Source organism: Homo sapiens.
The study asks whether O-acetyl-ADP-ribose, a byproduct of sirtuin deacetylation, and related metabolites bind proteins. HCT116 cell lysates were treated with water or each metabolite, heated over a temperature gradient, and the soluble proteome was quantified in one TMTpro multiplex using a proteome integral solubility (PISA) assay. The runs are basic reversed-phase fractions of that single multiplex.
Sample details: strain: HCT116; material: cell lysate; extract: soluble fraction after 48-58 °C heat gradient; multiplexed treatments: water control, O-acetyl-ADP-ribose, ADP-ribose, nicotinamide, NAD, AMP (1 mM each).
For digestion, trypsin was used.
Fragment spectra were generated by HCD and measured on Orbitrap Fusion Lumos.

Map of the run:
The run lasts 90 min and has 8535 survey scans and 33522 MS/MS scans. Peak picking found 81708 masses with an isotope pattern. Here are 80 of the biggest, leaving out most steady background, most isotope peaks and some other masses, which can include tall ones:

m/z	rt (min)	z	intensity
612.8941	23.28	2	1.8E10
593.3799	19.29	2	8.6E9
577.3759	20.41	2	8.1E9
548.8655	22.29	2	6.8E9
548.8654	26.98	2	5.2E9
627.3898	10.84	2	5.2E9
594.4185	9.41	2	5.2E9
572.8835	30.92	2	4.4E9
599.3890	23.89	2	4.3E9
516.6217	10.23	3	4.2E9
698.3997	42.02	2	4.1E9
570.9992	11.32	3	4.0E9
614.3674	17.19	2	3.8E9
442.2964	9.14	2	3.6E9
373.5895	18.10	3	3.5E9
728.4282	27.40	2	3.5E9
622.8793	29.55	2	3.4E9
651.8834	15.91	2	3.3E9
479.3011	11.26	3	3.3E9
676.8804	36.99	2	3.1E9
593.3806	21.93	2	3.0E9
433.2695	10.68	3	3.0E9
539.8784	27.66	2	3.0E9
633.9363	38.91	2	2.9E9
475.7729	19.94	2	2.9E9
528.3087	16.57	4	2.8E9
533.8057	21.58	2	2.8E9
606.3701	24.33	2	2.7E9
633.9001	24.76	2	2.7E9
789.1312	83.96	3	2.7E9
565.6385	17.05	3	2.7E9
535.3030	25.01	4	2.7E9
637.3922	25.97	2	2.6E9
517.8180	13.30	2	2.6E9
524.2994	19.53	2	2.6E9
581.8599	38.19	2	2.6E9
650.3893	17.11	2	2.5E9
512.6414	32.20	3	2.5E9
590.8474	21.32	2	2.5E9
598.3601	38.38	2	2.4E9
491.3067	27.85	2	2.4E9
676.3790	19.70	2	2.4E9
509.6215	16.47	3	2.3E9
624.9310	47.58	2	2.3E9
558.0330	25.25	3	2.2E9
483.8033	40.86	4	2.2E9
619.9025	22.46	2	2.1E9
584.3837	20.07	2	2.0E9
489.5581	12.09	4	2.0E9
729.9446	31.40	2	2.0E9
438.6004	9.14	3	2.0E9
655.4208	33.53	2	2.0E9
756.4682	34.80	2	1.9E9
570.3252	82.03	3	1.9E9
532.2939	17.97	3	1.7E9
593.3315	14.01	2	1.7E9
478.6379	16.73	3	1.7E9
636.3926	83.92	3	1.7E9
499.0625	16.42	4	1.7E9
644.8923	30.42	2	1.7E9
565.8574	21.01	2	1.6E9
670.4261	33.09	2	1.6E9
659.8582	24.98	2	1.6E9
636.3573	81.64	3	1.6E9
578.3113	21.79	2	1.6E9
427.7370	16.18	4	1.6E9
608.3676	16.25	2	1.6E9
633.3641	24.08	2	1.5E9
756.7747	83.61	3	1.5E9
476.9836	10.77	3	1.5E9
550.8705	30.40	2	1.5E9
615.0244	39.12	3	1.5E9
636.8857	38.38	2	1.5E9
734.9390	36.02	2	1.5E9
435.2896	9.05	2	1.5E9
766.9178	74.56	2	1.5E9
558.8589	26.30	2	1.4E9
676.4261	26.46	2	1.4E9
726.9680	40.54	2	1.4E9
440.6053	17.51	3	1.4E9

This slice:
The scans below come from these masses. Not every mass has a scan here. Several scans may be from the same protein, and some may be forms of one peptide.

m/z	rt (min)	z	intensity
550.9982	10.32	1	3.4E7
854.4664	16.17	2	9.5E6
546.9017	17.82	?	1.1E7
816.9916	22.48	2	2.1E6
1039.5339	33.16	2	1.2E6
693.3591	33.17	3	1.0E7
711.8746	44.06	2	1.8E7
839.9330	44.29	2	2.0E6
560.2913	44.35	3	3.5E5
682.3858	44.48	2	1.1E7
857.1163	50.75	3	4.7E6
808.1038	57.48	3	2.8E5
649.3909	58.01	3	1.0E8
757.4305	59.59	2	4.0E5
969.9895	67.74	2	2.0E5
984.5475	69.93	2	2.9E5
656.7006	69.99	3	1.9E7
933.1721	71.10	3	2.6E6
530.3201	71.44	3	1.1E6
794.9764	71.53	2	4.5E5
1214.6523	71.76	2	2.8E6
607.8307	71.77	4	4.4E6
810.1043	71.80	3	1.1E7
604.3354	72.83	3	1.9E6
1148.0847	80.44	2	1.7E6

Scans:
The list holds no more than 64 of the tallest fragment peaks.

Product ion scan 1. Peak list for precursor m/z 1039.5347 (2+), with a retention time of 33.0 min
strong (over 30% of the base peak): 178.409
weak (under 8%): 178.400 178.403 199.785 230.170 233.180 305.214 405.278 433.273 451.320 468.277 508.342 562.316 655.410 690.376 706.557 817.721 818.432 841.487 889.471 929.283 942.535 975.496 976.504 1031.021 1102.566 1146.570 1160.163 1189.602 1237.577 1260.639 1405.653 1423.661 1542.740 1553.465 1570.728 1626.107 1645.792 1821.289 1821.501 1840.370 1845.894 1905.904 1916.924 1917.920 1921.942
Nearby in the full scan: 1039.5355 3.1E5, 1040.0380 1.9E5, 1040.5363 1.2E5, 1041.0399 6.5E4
Labelled peaks: {"451.320": "y1", "508.342": "y2", "655.410": "y3", "841.487": "y4", "942.535": "y5", "1102.566": "y6", "1189.602": "y7", "1260.639": "y8", "1645.792": "y11", "433.273": "b1", "562.316": "b2", "690.376": "b3", "818.432": "b4", "889.471": "b5", "976.504": "b6", "1237.577": "b8", "1423.661": "b9", "1570.728": "b10", "1405.653": "b9-H2O", "405.278": "a1", "1542.740": "a10", "1031.021": "p-NH3 2+", "305.214": "whole tag"}
Possible sequences:
1. [TMTpro]-QEQQASC[Carbamidomethyl]TWFGK[TMTpro] - high
Protein: Peripheral plasma membrane protein CASK (CASK, O14936)

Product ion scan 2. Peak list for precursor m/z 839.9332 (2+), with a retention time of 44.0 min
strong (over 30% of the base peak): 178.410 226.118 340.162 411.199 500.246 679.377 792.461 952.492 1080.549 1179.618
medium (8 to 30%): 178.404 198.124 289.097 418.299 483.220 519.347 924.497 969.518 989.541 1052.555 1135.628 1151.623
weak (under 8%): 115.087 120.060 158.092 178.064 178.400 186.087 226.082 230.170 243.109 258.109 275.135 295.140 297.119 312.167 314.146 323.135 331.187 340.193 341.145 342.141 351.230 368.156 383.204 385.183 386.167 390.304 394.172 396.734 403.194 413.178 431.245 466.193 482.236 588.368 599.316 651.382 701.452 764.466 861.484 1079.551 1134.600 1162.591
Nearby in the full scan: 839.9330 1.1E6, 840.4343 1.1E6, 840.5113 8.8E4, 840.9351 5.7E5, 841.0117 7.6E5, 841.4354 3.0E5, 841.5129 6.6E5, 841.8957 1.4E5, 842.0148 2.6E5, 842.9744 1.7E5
Labelled peaks: {"275.135": "y3", "403.194": "y4", "500.246": "y5", "599.316": "y6", "418.299": "b1", "519.347": "b2", "679.377": "b3", "792.461": "b4", "952.492": "b5", "1080.549": "b6", "1179.618": "b7", "258.109": "y3-NH3", "385.183": "y4-H2O", "386.167": "y4-NH3", "483.220": "y5-NH3", "1162.591": "b7-NH3", "390.304": "a1", "651.382": "a3", "764.466": "a4", "924.497": "a5", "1052.555": "a6", "1151.623": "a7", "158.092": "internal-NA-CO", "186.087": "internal-NA", "198.124": "internal-PQ-CO", "226.118": "internal-PQ", "243.109": "internal-QN", "289.097": "internal-C[Carbamidomethyl]Q", "314.146": "internal-QNA", "340.162": "internal-PQN", "411.199": "internal-PQNA"}
Possible sequences:
1. [TMTpro]-ITC[Carbamidomethyl]LC[Carbamidomethyl]QVPQNAA - high
Protein: Alanine--tRNA ligase, cytoplasmic (AARS1, P49588)

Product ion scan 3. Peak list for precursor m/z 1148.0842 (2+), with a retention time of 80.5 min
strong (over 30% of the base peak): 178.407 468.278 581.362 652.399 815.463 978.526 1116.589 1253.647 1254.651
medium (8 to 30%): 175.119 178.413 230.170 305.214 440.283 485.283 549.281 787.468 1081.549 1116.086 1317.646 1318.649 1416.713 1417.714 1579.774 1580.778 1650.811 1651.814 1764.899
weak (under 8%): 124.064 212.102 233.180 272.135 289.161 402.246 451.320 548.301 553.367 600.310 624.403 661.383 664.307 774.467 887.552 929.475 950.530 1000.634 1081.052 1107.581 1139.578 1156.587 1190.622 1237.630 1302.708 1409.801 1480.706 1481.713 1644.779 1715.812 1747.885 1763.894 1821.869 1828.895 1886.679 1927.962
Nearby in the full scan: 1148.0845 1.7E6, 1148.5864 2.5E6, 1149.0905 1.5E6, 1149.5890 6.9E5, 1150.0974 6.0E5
Labelled peaks: {"175.119": "y1", "289.161": "y2", "402.246": "y3", "549.281": "y4", "664.307": "y5", "1317.646": "y11", "1480.706": "y12", "468.278": "b1", "581.362": "b2", "652.399": "b3", "815.463": "b4", "978.526": "b5", "1302.708": "b8", "272.135": "y2-NH3", "485.283": "y4-CH4SO", "600.310": "y5-CH4SO", "929.475": "y8-CH4SO", "1253.647": "y11-CH4SO", "1416.713": "y12-CH4SO", "1579.774": "y13-CH4SO", "1650.811": "y14-CH4SO", "1763.894": "y15-CH4SO", "440.283": "a1", "553.367": "a2", "624.403": "a3", "787.468": "a4", "950.530": "a5", "1116.086": "p-CH4SO 2+", "1139.578": "p-NH3 2+", "305.214": "whole tag", "1254.651": "y11-CH4SO isotope", "1318.649": "y11 isotope"}
Possible sequences:
1. [TMTpro]-YLAYYPNLSLEDM[Oxidation]LNR - high
Protein: Ribokinase (RBKS, Q9H477)

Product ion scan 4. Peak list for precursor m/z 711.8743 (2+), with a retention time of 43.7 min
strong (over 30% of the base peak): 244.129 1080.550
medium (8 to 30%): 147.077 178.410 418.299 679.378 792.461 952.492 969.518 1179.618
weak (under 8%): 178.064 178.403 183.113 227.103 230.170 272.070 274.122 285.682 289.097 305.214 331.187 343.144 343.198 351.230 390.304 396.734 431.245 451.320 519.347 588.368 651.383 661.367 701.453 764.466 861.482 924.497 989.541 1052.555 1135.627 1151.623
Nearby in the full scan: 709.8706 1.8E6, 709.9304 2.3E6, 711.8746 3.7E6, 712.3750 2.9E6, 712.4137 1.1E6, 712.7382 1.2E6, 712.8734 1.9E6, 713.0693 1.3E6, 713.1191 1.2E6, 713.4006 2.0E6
Compared with scan 2, this peptide measures about 256.12 Da lighter. Recurring here: that scan's b1, b2, b3, b4, b5, b6 and b7. Shifted by that mass: scan 2's y4 to 147.077 (y1 here), y5 to 244.129 (y2 here), y6 to 343.198 (y3 here).
Labelled peaks: {"147.077": "y1", "244.129": "y2", "343.198": "y3", "418.299": "b1", "519.347": "b2", "679.378": "b3", "792.461": "b4", "952.492": "b5", "1080.550": "b6", "1179.618": "b7", "227.103": "y2-NH3", "661.367": "b3-H2O", "390.304": "a1", "651.383": "a3", "764.466": "a4", "924.497": "a5", "1052.555": "a6", "1151.623": "a7", "274.122": "internal-C[Carbamidomethyl]L", "289.097": "internal-C[Carbamidomethyl]Q", "305.214": "whole tag"}
Possible sequences:
1. [TMTpro]-ITC[Carbamidomethyl]LC[Carbamidomethyl]QVPQ - high
Protein: Alanine--tRNA ligase, cytoplasmic (AARS1, P49588)

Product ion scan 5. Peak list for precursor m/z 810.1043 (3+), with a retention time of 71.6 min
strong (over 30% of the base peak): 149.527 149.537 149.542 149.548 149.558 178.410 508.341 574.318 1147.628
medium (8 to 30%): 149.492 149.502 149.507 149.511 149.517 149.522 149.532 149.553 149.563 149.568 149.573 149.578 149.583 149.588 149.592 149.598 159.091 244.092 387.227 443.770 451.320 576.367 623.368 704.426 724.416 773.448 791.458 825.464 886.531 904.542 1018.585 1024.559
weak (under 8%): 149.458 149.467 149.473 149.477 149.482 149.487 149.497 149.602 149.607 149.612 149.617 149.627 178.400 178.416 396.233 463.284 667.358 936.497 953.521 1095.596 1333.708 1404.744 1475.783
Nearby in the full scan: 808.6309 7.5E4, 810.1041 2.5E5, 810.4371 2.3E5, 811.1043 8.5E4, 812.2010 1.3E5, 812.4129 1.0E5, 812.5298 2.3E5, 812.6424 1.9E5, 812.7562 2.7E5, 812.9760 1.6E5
Labelled peaks: {"451.320": "y1", "508.341": "y2", "623.368": "y3", "724.416": "y4", "825.464": "y5", "953.521": "y6", "1024.559": "y7", "1095.596": "y8", "463.284": "b2", "576.367": "b3", "704.426": "b4", "791.458": "b5", "904.542": "b6", "1018.585": "b7", "1147.628": "b8", "1333.708": "b9", "1404.744": "b10", "1475.783": "b11", "936.497": "y6-NH3", "773.448": "b5-H2O", "886.531": "b6-H2O", "159.091": "immonium W"}
Possible sequences:
1. [TMTpro]-SALQSINEWAAQTTDGK[TMTpro] - high
Protein: Serpin H1 (SERPINH1, P50454)

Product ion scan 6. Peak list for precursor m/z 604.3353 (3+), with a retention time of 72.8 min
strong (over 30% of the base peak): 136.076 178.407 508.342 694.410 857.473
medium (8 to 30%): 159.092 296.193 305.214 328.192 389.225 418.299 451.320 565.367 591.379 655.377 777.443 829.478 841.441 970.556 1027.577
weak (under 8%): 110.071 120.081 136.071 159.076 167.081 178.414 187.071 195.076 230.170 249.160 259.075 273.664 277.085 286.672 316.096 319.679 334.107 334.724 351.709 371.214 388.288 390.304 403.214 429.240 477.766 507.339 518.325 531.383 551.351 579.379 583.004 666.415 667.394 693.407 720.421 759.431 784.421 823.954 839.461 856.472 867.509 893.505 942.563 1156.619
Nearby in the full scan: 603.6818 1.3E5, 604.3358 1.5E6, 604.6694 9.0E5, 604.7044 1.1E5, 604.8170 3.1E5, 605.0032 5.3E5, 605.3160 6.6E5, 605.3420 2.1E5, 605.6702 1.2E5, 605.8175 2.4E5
Labelled peaks: {"451.320": "y1", "508.342": "y2", "655.377": "y3", "328.192": "y3 2+", "784.421": "y4", "841.441": "y5", "477.766": "y6 2+", "418.299": "b1", "565.367": "b2", "694.410": "b3", "857.473": "b4", "970.556": "b5", "1027.577": "b6", "1156.619": "b7", "591.379": "y3-CH4SO", "296.193": "y3-CH4SO 2+", "319.679": "y3-NH3 2+", "720.421": "y4-CH4SO", "777.443": "y5-CH4SO", "839.461": "b4-H2O", "390.304": "a1", "666.415": "a3", "829.478": "a4", "942.563": "a5", "583.004": "p-CH4SO 3+", "159.076": "internal-GE-CO", "187.071": "internal-GE", "259.075": "internal-EM[Oxidation]-H2O", "277.085": "internal-EM[Oxidation]", "316.096": "internal-GEM[Oxidation]-H2O", "334.107": "internal-GEM[Oxidation]", "120.081": "immonium F", "136.076": "immonium Y", "305.214": "whole tag"}
Possible sequences:
1. [TMTpro]-LFEYIGEM[Oxidation]GK[TMTpro] - high
Protein: Splicing factor 3B subunit 1 (SF3B1, O75533)

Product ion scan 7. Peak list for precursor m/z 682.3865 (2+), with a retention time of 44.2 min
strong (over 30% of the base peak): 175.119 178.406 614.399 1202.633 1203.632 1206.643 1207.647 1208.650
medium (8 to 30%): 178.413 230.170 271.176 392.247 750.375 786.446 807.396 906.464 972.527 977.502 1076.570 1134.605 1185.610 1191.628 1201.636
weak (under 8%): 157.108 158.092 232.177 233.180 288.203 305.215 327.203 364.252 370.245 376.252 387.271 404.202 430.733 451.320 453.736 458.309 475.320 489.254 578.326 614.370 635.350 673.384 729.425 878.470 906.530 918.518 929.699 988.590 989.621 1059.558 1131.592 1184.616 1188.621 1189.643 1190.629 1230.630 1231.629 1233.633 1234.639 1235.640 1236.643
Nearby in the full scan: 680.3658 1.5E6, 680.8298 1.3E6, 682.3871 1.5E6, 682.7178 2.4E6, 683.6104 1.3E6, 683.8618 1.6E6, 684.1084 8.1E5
Labelled peaks: {"175.119": "y1", "288.203": "y2", "387.271": "y3", "458.309": "y4", "614.399": "y6", "729.425": "y7", "786.446": "y8", "972.527": "y9", "392.247": "b1", "578.326": "b2", "635.350": "b3", "750.375": "b4", "807.396": "b5", "906.464": "b6", "977.502": "b7", "1076.570": "b8", "157.108": "y1-H2O", "158.092": "y1-NH3", "271.176": "y2-NH3", "370.245": "y3-NH3", "364.252": "a1", "878.470": "a6", "673.384": "p-H2O 2+", "327.203": "internal-GVAV", "305.215": "whole tag"}
Possible sequences:
1. [TMTpro]-SWGDGVAVLR - high
Protein: Carnitine O-palmitoyltransferase 2, mitochondrial (CPT2, P23786)

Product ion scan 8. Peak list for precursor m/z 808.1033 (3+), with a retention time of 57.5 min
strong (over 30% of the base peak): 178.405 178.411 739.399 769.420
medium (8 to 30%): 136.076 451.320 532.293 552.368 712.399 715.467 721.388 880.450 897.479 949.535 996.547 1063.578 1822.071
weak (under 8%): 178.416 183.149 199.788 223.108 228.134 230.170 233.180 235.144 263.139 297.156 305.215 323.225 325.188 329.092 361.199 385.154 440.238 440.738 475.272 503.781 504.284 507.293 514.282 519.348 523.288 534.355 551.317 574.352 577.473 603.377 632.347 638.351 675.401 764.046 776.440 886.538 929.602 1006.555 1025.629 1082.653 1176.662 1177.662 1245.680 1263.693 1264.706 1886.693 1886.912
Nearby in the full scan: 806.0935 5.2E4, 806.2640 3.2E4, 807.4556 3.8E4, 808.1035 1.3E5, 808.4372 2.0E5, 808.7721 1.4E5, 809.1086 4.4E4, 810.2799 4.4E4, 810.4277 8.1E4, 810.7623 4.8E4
Labelled peaks: {"451.320": "y1", "552.368": "y2", "712.399": "y3", "769.420": "y4", "897.479": "y5", "996.547": "y6", "551.317": "b2", "638.351": "b3", "739.399": "b4", "949.535": "b6", "1006.555": "b7", "1063.578": "b8", "1176.662": "b9", "1263.693": "b10", "534.355": "y2-H2O", "880.450": "y5-NH3", "440.238": "y5-H2O 2+", "574.352": "b3-CH4SO", "675.401": "b4-CH4SO", "721.388": "b4-H2O", "1245.680": "b10-H2O", "228.134": "internal-IGG", "325.188": "internal-PIGG", "136.076": "immonium Y", "305.215": "whole tag", "440.738": "y5-H2O 2+ isotope"}
Possible sequences:
1. [TMTpro]-M[Oxidation]VSTPIGGLSYVQGC[Carbamidomethyl]TK[TMTpro] - high
Protein: Medium-chain acyl-CoA ligase ACSF2, mitochondrial (ACSF2, Q96CM8)

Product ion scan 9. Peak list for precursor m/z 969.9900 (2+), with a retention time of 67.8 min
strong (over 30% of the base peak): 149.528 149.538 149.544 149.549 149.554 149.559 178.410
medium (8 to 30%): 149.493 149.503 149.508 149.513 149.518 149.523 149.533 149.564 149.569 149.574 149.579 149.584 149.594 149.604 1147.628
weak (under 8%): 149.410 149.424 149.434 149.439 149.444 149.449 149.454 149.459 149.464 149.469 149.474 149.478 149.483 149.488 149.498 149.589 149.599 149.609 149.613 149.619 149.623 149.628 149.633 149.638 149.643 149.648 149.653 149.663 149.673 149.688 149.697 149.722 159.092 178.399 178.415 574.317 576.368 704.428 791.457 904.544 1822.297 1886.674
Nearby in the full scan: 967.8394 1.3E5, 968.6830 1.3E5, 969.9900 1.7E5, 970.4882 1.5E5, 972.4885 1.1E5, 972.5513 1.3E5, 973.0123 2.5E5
Compared with scan 5, the neutral mass is about 489.33 Da lighter. Recurring here: scan 5's b3, b4, b5, b6 and b8.
Labelled peaks: {"576.368": "b3", "704.428": "b4", "791.457": "b5", "904.544": "b6", "1147.628": "b8", "159.092": "immonium W"}
Possible sequences:
1. [TMTpro]-SALQSINEWAAQTTD - low
Protein: Serpin H1 (SERPINH1, P50454), if the peptide is right

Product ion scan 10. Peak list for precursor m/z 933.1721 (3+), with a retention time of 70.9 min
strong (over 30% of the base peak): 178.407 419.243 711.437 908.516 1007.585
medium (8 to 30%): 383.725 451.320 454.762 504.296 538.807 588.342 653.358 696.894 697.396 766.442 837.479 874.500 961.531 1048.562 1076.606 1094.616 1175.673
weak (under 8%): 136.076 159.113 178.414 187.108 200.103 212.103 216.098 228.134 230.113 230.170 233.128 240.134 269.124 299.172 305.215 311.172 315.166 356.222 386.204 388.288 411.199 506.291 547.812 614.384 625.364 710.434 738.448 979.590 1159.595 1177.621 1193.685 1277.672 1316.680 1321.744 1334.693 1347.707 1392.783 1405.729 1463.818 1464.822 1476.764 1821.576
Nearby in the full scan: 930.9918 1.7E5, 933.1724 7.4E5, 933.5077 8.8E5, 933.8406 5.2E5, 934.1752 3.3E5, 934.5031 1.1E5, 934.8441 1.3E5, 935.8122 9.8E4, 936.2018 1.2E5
Labelled peaks: {"451.320": "y1", "614.384": "y2", "711.437": "y3", "356.222": "y3 2+", "874.500": "y4", "961.531": "y5", "1048.562": "y6", "1277.672": "y8", "1334.693": "y9", "1405.729": "y10", "1476.764": "y11", "506.291": "b2", "653.358": "b3", "766.442": "b4", "837.479": "b5", "908.516": "b6", "1007.585": "b7", "1094.616": "b8", "1193.685": "b9", "1321.744": "b10", "1392.783": "b11", "1463.818": "b12", "1159.595": "y7-NH3", "1316.680": "y9-H2O", "1076.606": "b8-H2O", "1175.673": "b9-H2O", "625.364": "a3", "738.448": "a4", "979.590": "a7", "159.113": "internal-VS-CO", "187.108": "internal-VS", "200.103": "internal-QA", "212.103": "internal-TQ-H2O", "216.098": "internal-QS", "228.134": "internal-VQ", "230.113": "internal-TQ", "299.172": "internal-VQA", "315.166": "internal-SVQ", "386.204": "internal-SVQA", "136.076": "immonium Y", "305.215": "whole tag", "1464.822": "b12 isotope"}
Possible sequences:
1. [TMTpro]-SNFIAAVSVQAAGTQSSYPYK[TMTpro] - high
Protein: Ribokinase (RBKS, Q9H477)

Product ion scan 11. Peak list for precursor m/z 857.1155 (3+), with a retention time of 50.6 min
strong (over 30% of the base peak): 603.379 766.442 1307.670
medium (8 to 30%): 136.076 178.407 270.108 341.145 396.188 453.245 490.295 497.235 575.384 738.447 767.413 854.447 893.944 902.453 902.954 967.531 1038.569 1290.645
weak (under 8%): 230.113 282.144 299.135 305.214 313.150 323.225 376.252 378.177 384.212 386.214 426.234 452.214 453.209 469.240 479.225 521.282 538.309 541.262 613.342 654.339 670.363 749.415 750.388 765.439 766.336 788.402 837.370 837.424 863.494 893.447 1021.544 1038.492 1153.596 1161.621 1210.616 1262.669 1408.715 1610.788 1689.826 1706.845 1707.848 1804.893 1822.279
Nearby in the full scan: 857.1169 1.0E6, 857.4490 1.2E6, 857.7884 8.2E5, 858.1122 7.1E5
Labelled peaks: {"230.113": "y2", "386.214": "y3", "613.342": "y6", "670.363": "y7", "767.413": "y8", "384.212": "y8 2+", "854.447": "y9", "967.531": "y10", "1038.569": "y11", "1153.596": "y12", "1210.616": "y13", "1307.670": "y14", "654.339": "y14 2+", "1408.715": "y15", "1706.845": "y18", "902.453": "y19 2+", "376.252": "b1", "490.295": "b2", "603.379": "b3", "766.442": "b4", "863.494": "b5", "1161.621": "b8", "1262.669": "b9", "750.388": "y8-NH3", "837.424": "y9-NH3", "1021.544": "y11-NH3", "1290.645": "y14-NH3", "1689.826": "y18-NH3", "893.447": "y19-H2O 2+", "893.944": "y19-NH3 2+", "749.415": "b4-NH3", "575.384": "a3", "738.447": "a4", "270.108": "internal-PGD", "282.144": "internal-PPS", "299.135": "internal-PSN", "313.150": "internal-NTP", "341.145": "internal-PGDA", "396.188": "internal-PPSN", "497.235": "internal-PPSNT", "538.309": "internal-PGGGLR", "541.262": "internal-PGDALS", "136.076": "immonium Y", "305.214": "whole tag", "902.954": "y19 2+ isotope", "1707.848": "y18 isotope"}
Possible sequences:
1. [TMTpro]-ANLYPPSNTPGDALSPGGGLRPN - high
Protein: Egl nine homolog 1 (EGLN1, Q9GZT9)

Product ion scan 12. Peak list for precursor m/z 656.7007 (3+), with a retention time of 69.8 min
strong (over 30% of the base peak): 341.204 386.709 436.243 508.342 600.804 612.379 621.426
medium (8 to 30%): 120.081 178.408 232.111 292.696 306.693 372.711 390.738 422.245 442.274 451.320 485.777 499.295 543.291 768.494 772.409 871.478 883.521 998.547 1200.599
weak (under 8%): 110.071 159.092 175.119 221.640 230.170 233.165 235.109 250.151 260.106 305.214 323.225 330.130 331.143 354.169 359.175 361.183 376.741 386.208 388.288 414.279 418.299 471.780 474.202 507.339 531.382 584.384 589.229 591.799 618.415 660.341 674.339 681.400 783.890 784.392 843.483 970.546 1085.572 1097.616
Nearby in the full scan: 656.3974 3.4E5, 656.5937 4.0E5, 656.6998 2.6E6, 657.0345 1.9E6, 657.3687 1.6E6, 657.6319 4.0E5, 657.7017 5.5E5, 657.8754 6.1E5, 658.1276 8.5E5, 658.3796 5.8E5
Labelled peaks: {"451.320": "y1", "508.342": "y2", "621.426": "y3", "768.494": "y4", "883.521": "y5", "998.547": "y6", "1097.616": "y7", "442.274": "b1", "221.640": "b1 2+", "499.295": "b2", "250.151": "b2 2+", "612.379": "b3", "306.693": "b3 2+", "772.409": "b4", "386.709": "b4 2+", "871.478": "b5", "436.243": "b5 2+", "970.546": "b6", "485.777": "b6 2+", "1085.572": "b7", "543.291": "b7 2+", "1200.599": "b8", "600.804": "b8 2+", "674.339": "b9 2+", "591.799": "b8-H2O 2+", "414.279": "a1", "584.384": "a3", "843.483": "a5", "232.111": "internal-C[Carbamidomethyl]V-CO", "260.106": "internal-C[Carbamidomethyl]V", "330.130": "internal-VDD", "331.143": "internal-GIC[Carbamidomethyl]", "359.175": "internal-C[Carbamidomethyl]VV", "474.202": "internal-C[Carbamidomethyl]VVD", "110.071": "immonium H", "120.081": "immonium F", "305.214": "whole tag"}
Possible sequences:
1. [TMTpro]-HGIC[Carbamidomethyl]VVDDFLGK[TMTpro] - high
Protein: Egl nine homolog 1 (EGLN1, Q9GZT9)

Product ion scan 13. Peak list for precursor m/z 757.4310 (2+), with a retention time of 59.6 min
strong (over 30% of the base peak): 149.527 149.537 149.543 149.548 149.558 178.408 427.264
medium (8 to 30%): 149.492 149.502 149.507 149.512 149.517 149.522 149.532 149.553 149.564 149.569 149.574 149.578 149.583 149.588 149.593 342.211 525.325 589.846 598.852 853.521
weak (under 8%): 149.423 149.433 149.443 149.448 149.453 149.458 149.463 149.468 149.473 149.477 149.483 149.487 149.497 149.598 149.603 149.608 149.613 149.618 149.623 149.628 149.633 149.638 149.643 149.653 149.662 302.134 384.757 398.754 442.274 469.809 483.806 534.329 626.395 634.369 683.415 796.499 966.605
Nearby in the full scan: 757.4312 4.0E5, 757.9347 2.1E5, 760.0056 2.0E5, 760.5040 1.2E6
Labelled peaks: {"442.274": "b1", "626.395": "b3", "683.415": "b4", "796.499": "b5", "853.521": "b6", "427.264": "b6 2+", "966.605": "b7", "483.806": "b7 2+", "534.329": "b8 2+", "598.852": "b9 2+", "634.369": "b10 2+", "525.325": "b8-H2O 2+", "589.846": "b9-H2O 2+"}
Possible sequences:
1. [TMTpro]-HLAGLGLTEAID - fairly high
Protein: Serpin H1 (SERPINH1, P50454)

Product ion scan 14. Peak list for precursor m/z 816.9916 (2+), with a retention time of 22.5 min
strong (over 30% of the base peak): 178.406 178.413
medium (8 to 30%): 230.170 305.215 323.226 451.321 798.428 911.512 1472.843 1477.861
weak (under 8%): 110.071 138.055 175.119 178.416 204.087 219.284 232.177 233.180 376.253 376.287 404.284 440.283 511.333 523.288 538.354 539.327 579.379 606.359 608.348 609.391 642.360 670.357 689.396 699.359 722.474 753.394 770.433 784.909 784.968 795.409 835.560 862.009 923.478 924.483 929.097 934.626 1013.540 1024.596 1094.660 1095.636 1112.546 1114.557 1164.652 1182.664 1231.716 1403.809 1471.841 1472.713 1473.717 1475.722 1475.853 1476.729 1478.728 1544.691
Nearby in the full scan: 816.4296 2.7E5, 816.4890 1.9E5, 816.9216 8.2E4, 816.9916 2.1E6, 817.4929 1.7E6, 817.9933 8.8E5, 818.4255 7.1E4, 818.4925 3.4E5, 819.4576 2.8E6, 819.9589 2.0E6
Labelled peaks: {"451.321": "y1", "538.354": "y2", "609.391": "y3", "722.474": "y4", "835.560": "y5", "934.626": "y6", "1094.660": "y7", "1231.716": "y8", "539.327": "b2", "699.359": "b3", "798.428": "b4", "911.512": "b5", "1024.596": "b6", "1095.636": "b7", "1182.664": "b8", "1164.652": "b8-H2O", "511.333": "a2", "770.433": "a4", "110.071": "immonium H", "305.215": "whole tag"}
Possible sequences:
1. [TMTpro]-PHC[Carbamidomethyl]VLLASK[TMTpro] - high
Protein: Peripheral plasma membrane protein CASK (CASK, O14936)

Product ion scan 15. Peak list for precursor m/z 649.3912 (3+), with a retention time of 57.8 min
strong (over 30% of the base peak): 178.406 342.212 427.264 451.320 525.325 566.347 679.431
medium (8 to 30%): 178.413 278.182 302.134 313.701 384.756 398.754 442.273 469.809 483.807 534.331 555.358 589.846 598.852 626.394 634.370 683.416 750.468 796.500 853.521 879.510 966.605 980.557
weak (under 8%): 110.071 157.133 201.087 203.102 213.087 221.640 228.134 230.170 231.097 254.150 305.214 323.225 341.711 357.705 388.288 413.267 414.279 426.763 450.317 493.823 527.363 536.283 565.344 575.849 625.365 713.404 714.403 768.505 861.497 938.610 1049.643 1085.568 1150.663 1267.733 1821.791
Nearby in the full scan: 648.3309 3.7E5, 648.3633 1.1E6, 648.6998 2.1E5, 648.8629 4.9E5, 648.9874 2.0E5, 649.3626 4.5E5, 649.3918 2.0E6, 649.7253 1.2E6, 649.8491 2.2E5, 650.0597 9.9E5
Compared with scan 13, the neutral mass is about 432.30 Da heavier. Shared peaks include scan 13's b5, b6, b6 2+, b7, b7 2+, b8 2+, b9 2+ and b10 2+.
Labelled peaks: {"451.320": "y1", "566.347": "y2", "679.431": "y3", "750.468": "y4", "879.510": "y5", "980.557": "y6", "1150.663": "y8", "442.273": "b1", "221.640": "b1 2+", "555.358": "b2", "278.182": "b2 2+", "626.394": "b3", "313.701": "b3 2+", "683.416": "b4", "342.212": "b4 2+", "796.500": "b5", "398.754": "b5 2+", "853.521": "b6", "427.264": "b6 2+", "966.605": "b7", "483.807": "b7 2+", "534.331": "b8 2+", "598.852": "b9 2+", "1267.733": "b10", "634.370": "b10 2+", "861.497": "y5-H2O", "1049.643": "b8-H2O", "525.325": "b8-H2O 2+", "589.846": "b9-H2O 2+", "625.365": "b10-H2O 2+", "414.279": "a1", "527.363": "a2", "768.505": "a5", "938.610": "a7", "201.087": "internal-EA", "203.102": "internal-TE-CO", "213.087": "internal-TE-H2O", "228.134": "internal-GLG", "231.097": "internal-TE", "302.134": "internal-TEA", "110.071": "immonium H", "305.214": "whole tag"}
Possible sequences:
1. [TMTpro]-HLAGLGLTEAIDK[TMTpro] - high
Protein: Serpin H1 (SERPINH1, P50454)

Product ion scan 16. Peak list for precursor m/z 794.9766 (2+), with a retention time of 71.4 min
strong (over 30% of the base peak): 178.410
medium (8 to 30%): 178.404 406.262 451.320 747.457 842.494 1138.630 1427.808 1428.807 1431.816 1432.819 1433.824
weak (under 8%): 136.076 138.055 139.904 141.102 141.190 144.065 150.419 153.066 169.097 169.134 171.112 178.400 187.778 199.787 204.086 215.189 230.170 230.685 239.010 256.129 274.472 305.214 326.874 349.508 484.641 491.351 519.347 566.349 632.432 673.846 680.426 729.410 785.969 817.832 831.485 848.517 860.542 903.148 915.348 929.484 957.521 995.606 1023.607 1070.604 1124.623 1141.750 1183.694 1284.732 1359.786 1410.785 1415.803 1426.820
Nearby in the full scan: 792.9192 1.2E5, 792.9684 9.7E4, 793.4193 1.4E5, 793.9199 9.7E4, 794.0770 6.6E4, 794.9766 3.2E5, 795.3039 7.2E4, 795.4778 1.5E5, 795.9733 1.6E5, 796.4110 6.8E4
Labelled peaks: {"451.320": "y1", "566.349": "y2", "729.410": "y3", "842.494": "y4", "957.521": "y5", "1070.604": "y6", "1183.694": "y7", "406.262": "b1", "519.347": "b2", "632.432": "b3", "747.457": "b4", "860.542": "b5", "1023.607": "b6", "1138.630": "b7", "491.351": "a2", "995.606": "a6", "785.969": "p-H2O 2+", "136.076": "immonium Y", "305.214": "whole tag"}
Possible sequences:
1. [TMTpro]-TLLDLYDK[TMTpro] - high
Protein: Peripheral plasma membrane protein CASK (CASK, O14936)

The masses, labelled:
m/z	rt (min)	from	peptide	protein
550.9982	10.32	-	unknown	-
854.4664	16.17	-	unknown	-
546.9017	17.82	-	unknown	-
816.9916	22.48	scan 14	[TMTpro]-PHC[Carbamidomethyl]VLLASK[TMTpro]	CASK
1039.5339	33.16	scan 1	[TMTpro]-QEQQASC[Carbamidomethyl]TWFGK[TMTpro]	CASK
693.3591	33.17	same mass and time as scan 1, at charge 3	[TMTpro]-QEQQASC[Carbamidomethyl]TWFGK[TMTpro]	CASK
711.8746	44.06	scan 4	[TMTpro]-ITC[Carbamidomethyl]LC[Carbamidomethyl]QVPQ	AARS1
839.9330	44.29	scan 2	[TMTpro]-ITC[Carbamidomethyl]LC[Carbamidomethyl]QVPQNAA	AARS1
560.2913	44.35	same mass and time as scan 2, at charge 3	[TMTpro]-ITC[Carbamidomethyl]LC[Carbamidomethyl]QVPQNAA	AARS1
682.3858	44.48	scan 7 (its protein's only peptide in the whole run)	[TMTpro]-SWGDGVAVLR	CPT2 (rests on one peptide)
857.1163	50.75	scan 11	[TMTpro]-ANLYPPSNTPGDALSPGGGLRPN	EGLN1
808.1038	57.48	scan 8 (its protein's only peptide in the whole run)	[TMTpro]-M[Oxidation]VSTPIGGLSYVQGC[Carbamidomethyl]TK[TMTpro]	ACSF2 (rests on one peptide)
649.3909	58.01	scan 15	[TMTpro]-HLAGLGLTEAIDK[TMTpro]	SERPINH1
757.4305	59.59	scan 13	[TMTpro]-HLAGLGLTEAID	SERPINH1
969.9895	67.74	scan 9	[TMTpro]-SALQSINEWAAQTTD (uncertain)	SERPINH1, if the peptide is right
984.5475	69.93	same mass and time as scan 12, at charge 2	[TMTpro]-HGIC[Carbamidomethyl]VVDDFLGK[TMTpro]	EGLN1
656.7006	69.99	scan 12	[TMTpro]-HGIC[Carbamidomethyl]VVDDFLGK[TMTpro]	EGLN1
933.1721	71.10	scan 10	[TMTpro]-SNFIAAVSVQAAGTQSSYPYK[TMTpro]	RBKS
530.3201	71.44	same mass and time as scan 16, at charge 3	[TMTpro]-TLLDLYDK[TMTpro]	CASK
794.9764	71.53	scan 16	[TMTpro]-TLLDLYDK[TMTpro]	CASK
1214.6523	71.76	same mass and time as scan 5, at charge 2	[TMTpro]-SALQSINEWAAQTTDGK[TMTpro]	SERPINH1
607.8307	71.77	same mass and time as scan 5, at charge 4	[TMTpro]-SALQSINEWAAQTTDGK[TMTpro]	SERPINH1
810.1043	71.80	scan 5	[TMTpro]-SALQSINEWAAQTTDGK[TMTpro]	SERPINH1
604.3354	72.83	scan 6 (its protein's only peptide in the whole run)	[TMTpro]-LFEYIGEM[Oxidation]GK[TMTpro]	SF3B1 (rests on one peptide)
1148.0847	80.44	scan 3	[TMTpro]-YLAYYPNLSLEDM[Oxidation]LNR	RBKS

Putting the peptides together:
- Scans 1, 14 and 16: 3 peptides of Peripheral plasma membrane protein CASK (CASK, O14936). These scans cover residues 144-152, 382-389 and 692-703 of its 926 residues.
- Scans 2 and 4: 2 peptides of Alanine--tRNA ligase, cytoplasmic (AARS1, P49588). These scans cover residues 899-910 of its 968 residues.
- Scans 3 and 10: 2 peptides of Ribokinase (RBKS, Q9H477). These scans cover residues 278-314 of its 322 residues.
- Scans 5, 13 and 15: 3 peptides of Serpin H1 (SERPINH1, P50454). These scans cover residues 168-184 and 320-332 of its 418 residues. Scan 9 may belong here too.
- Scans 11 and 12: 2 peptides of Egl nine homolog 1 (EGLN1, Q9GZT9). These scans cover residues 160-182 and 205-216 of its 426 residues.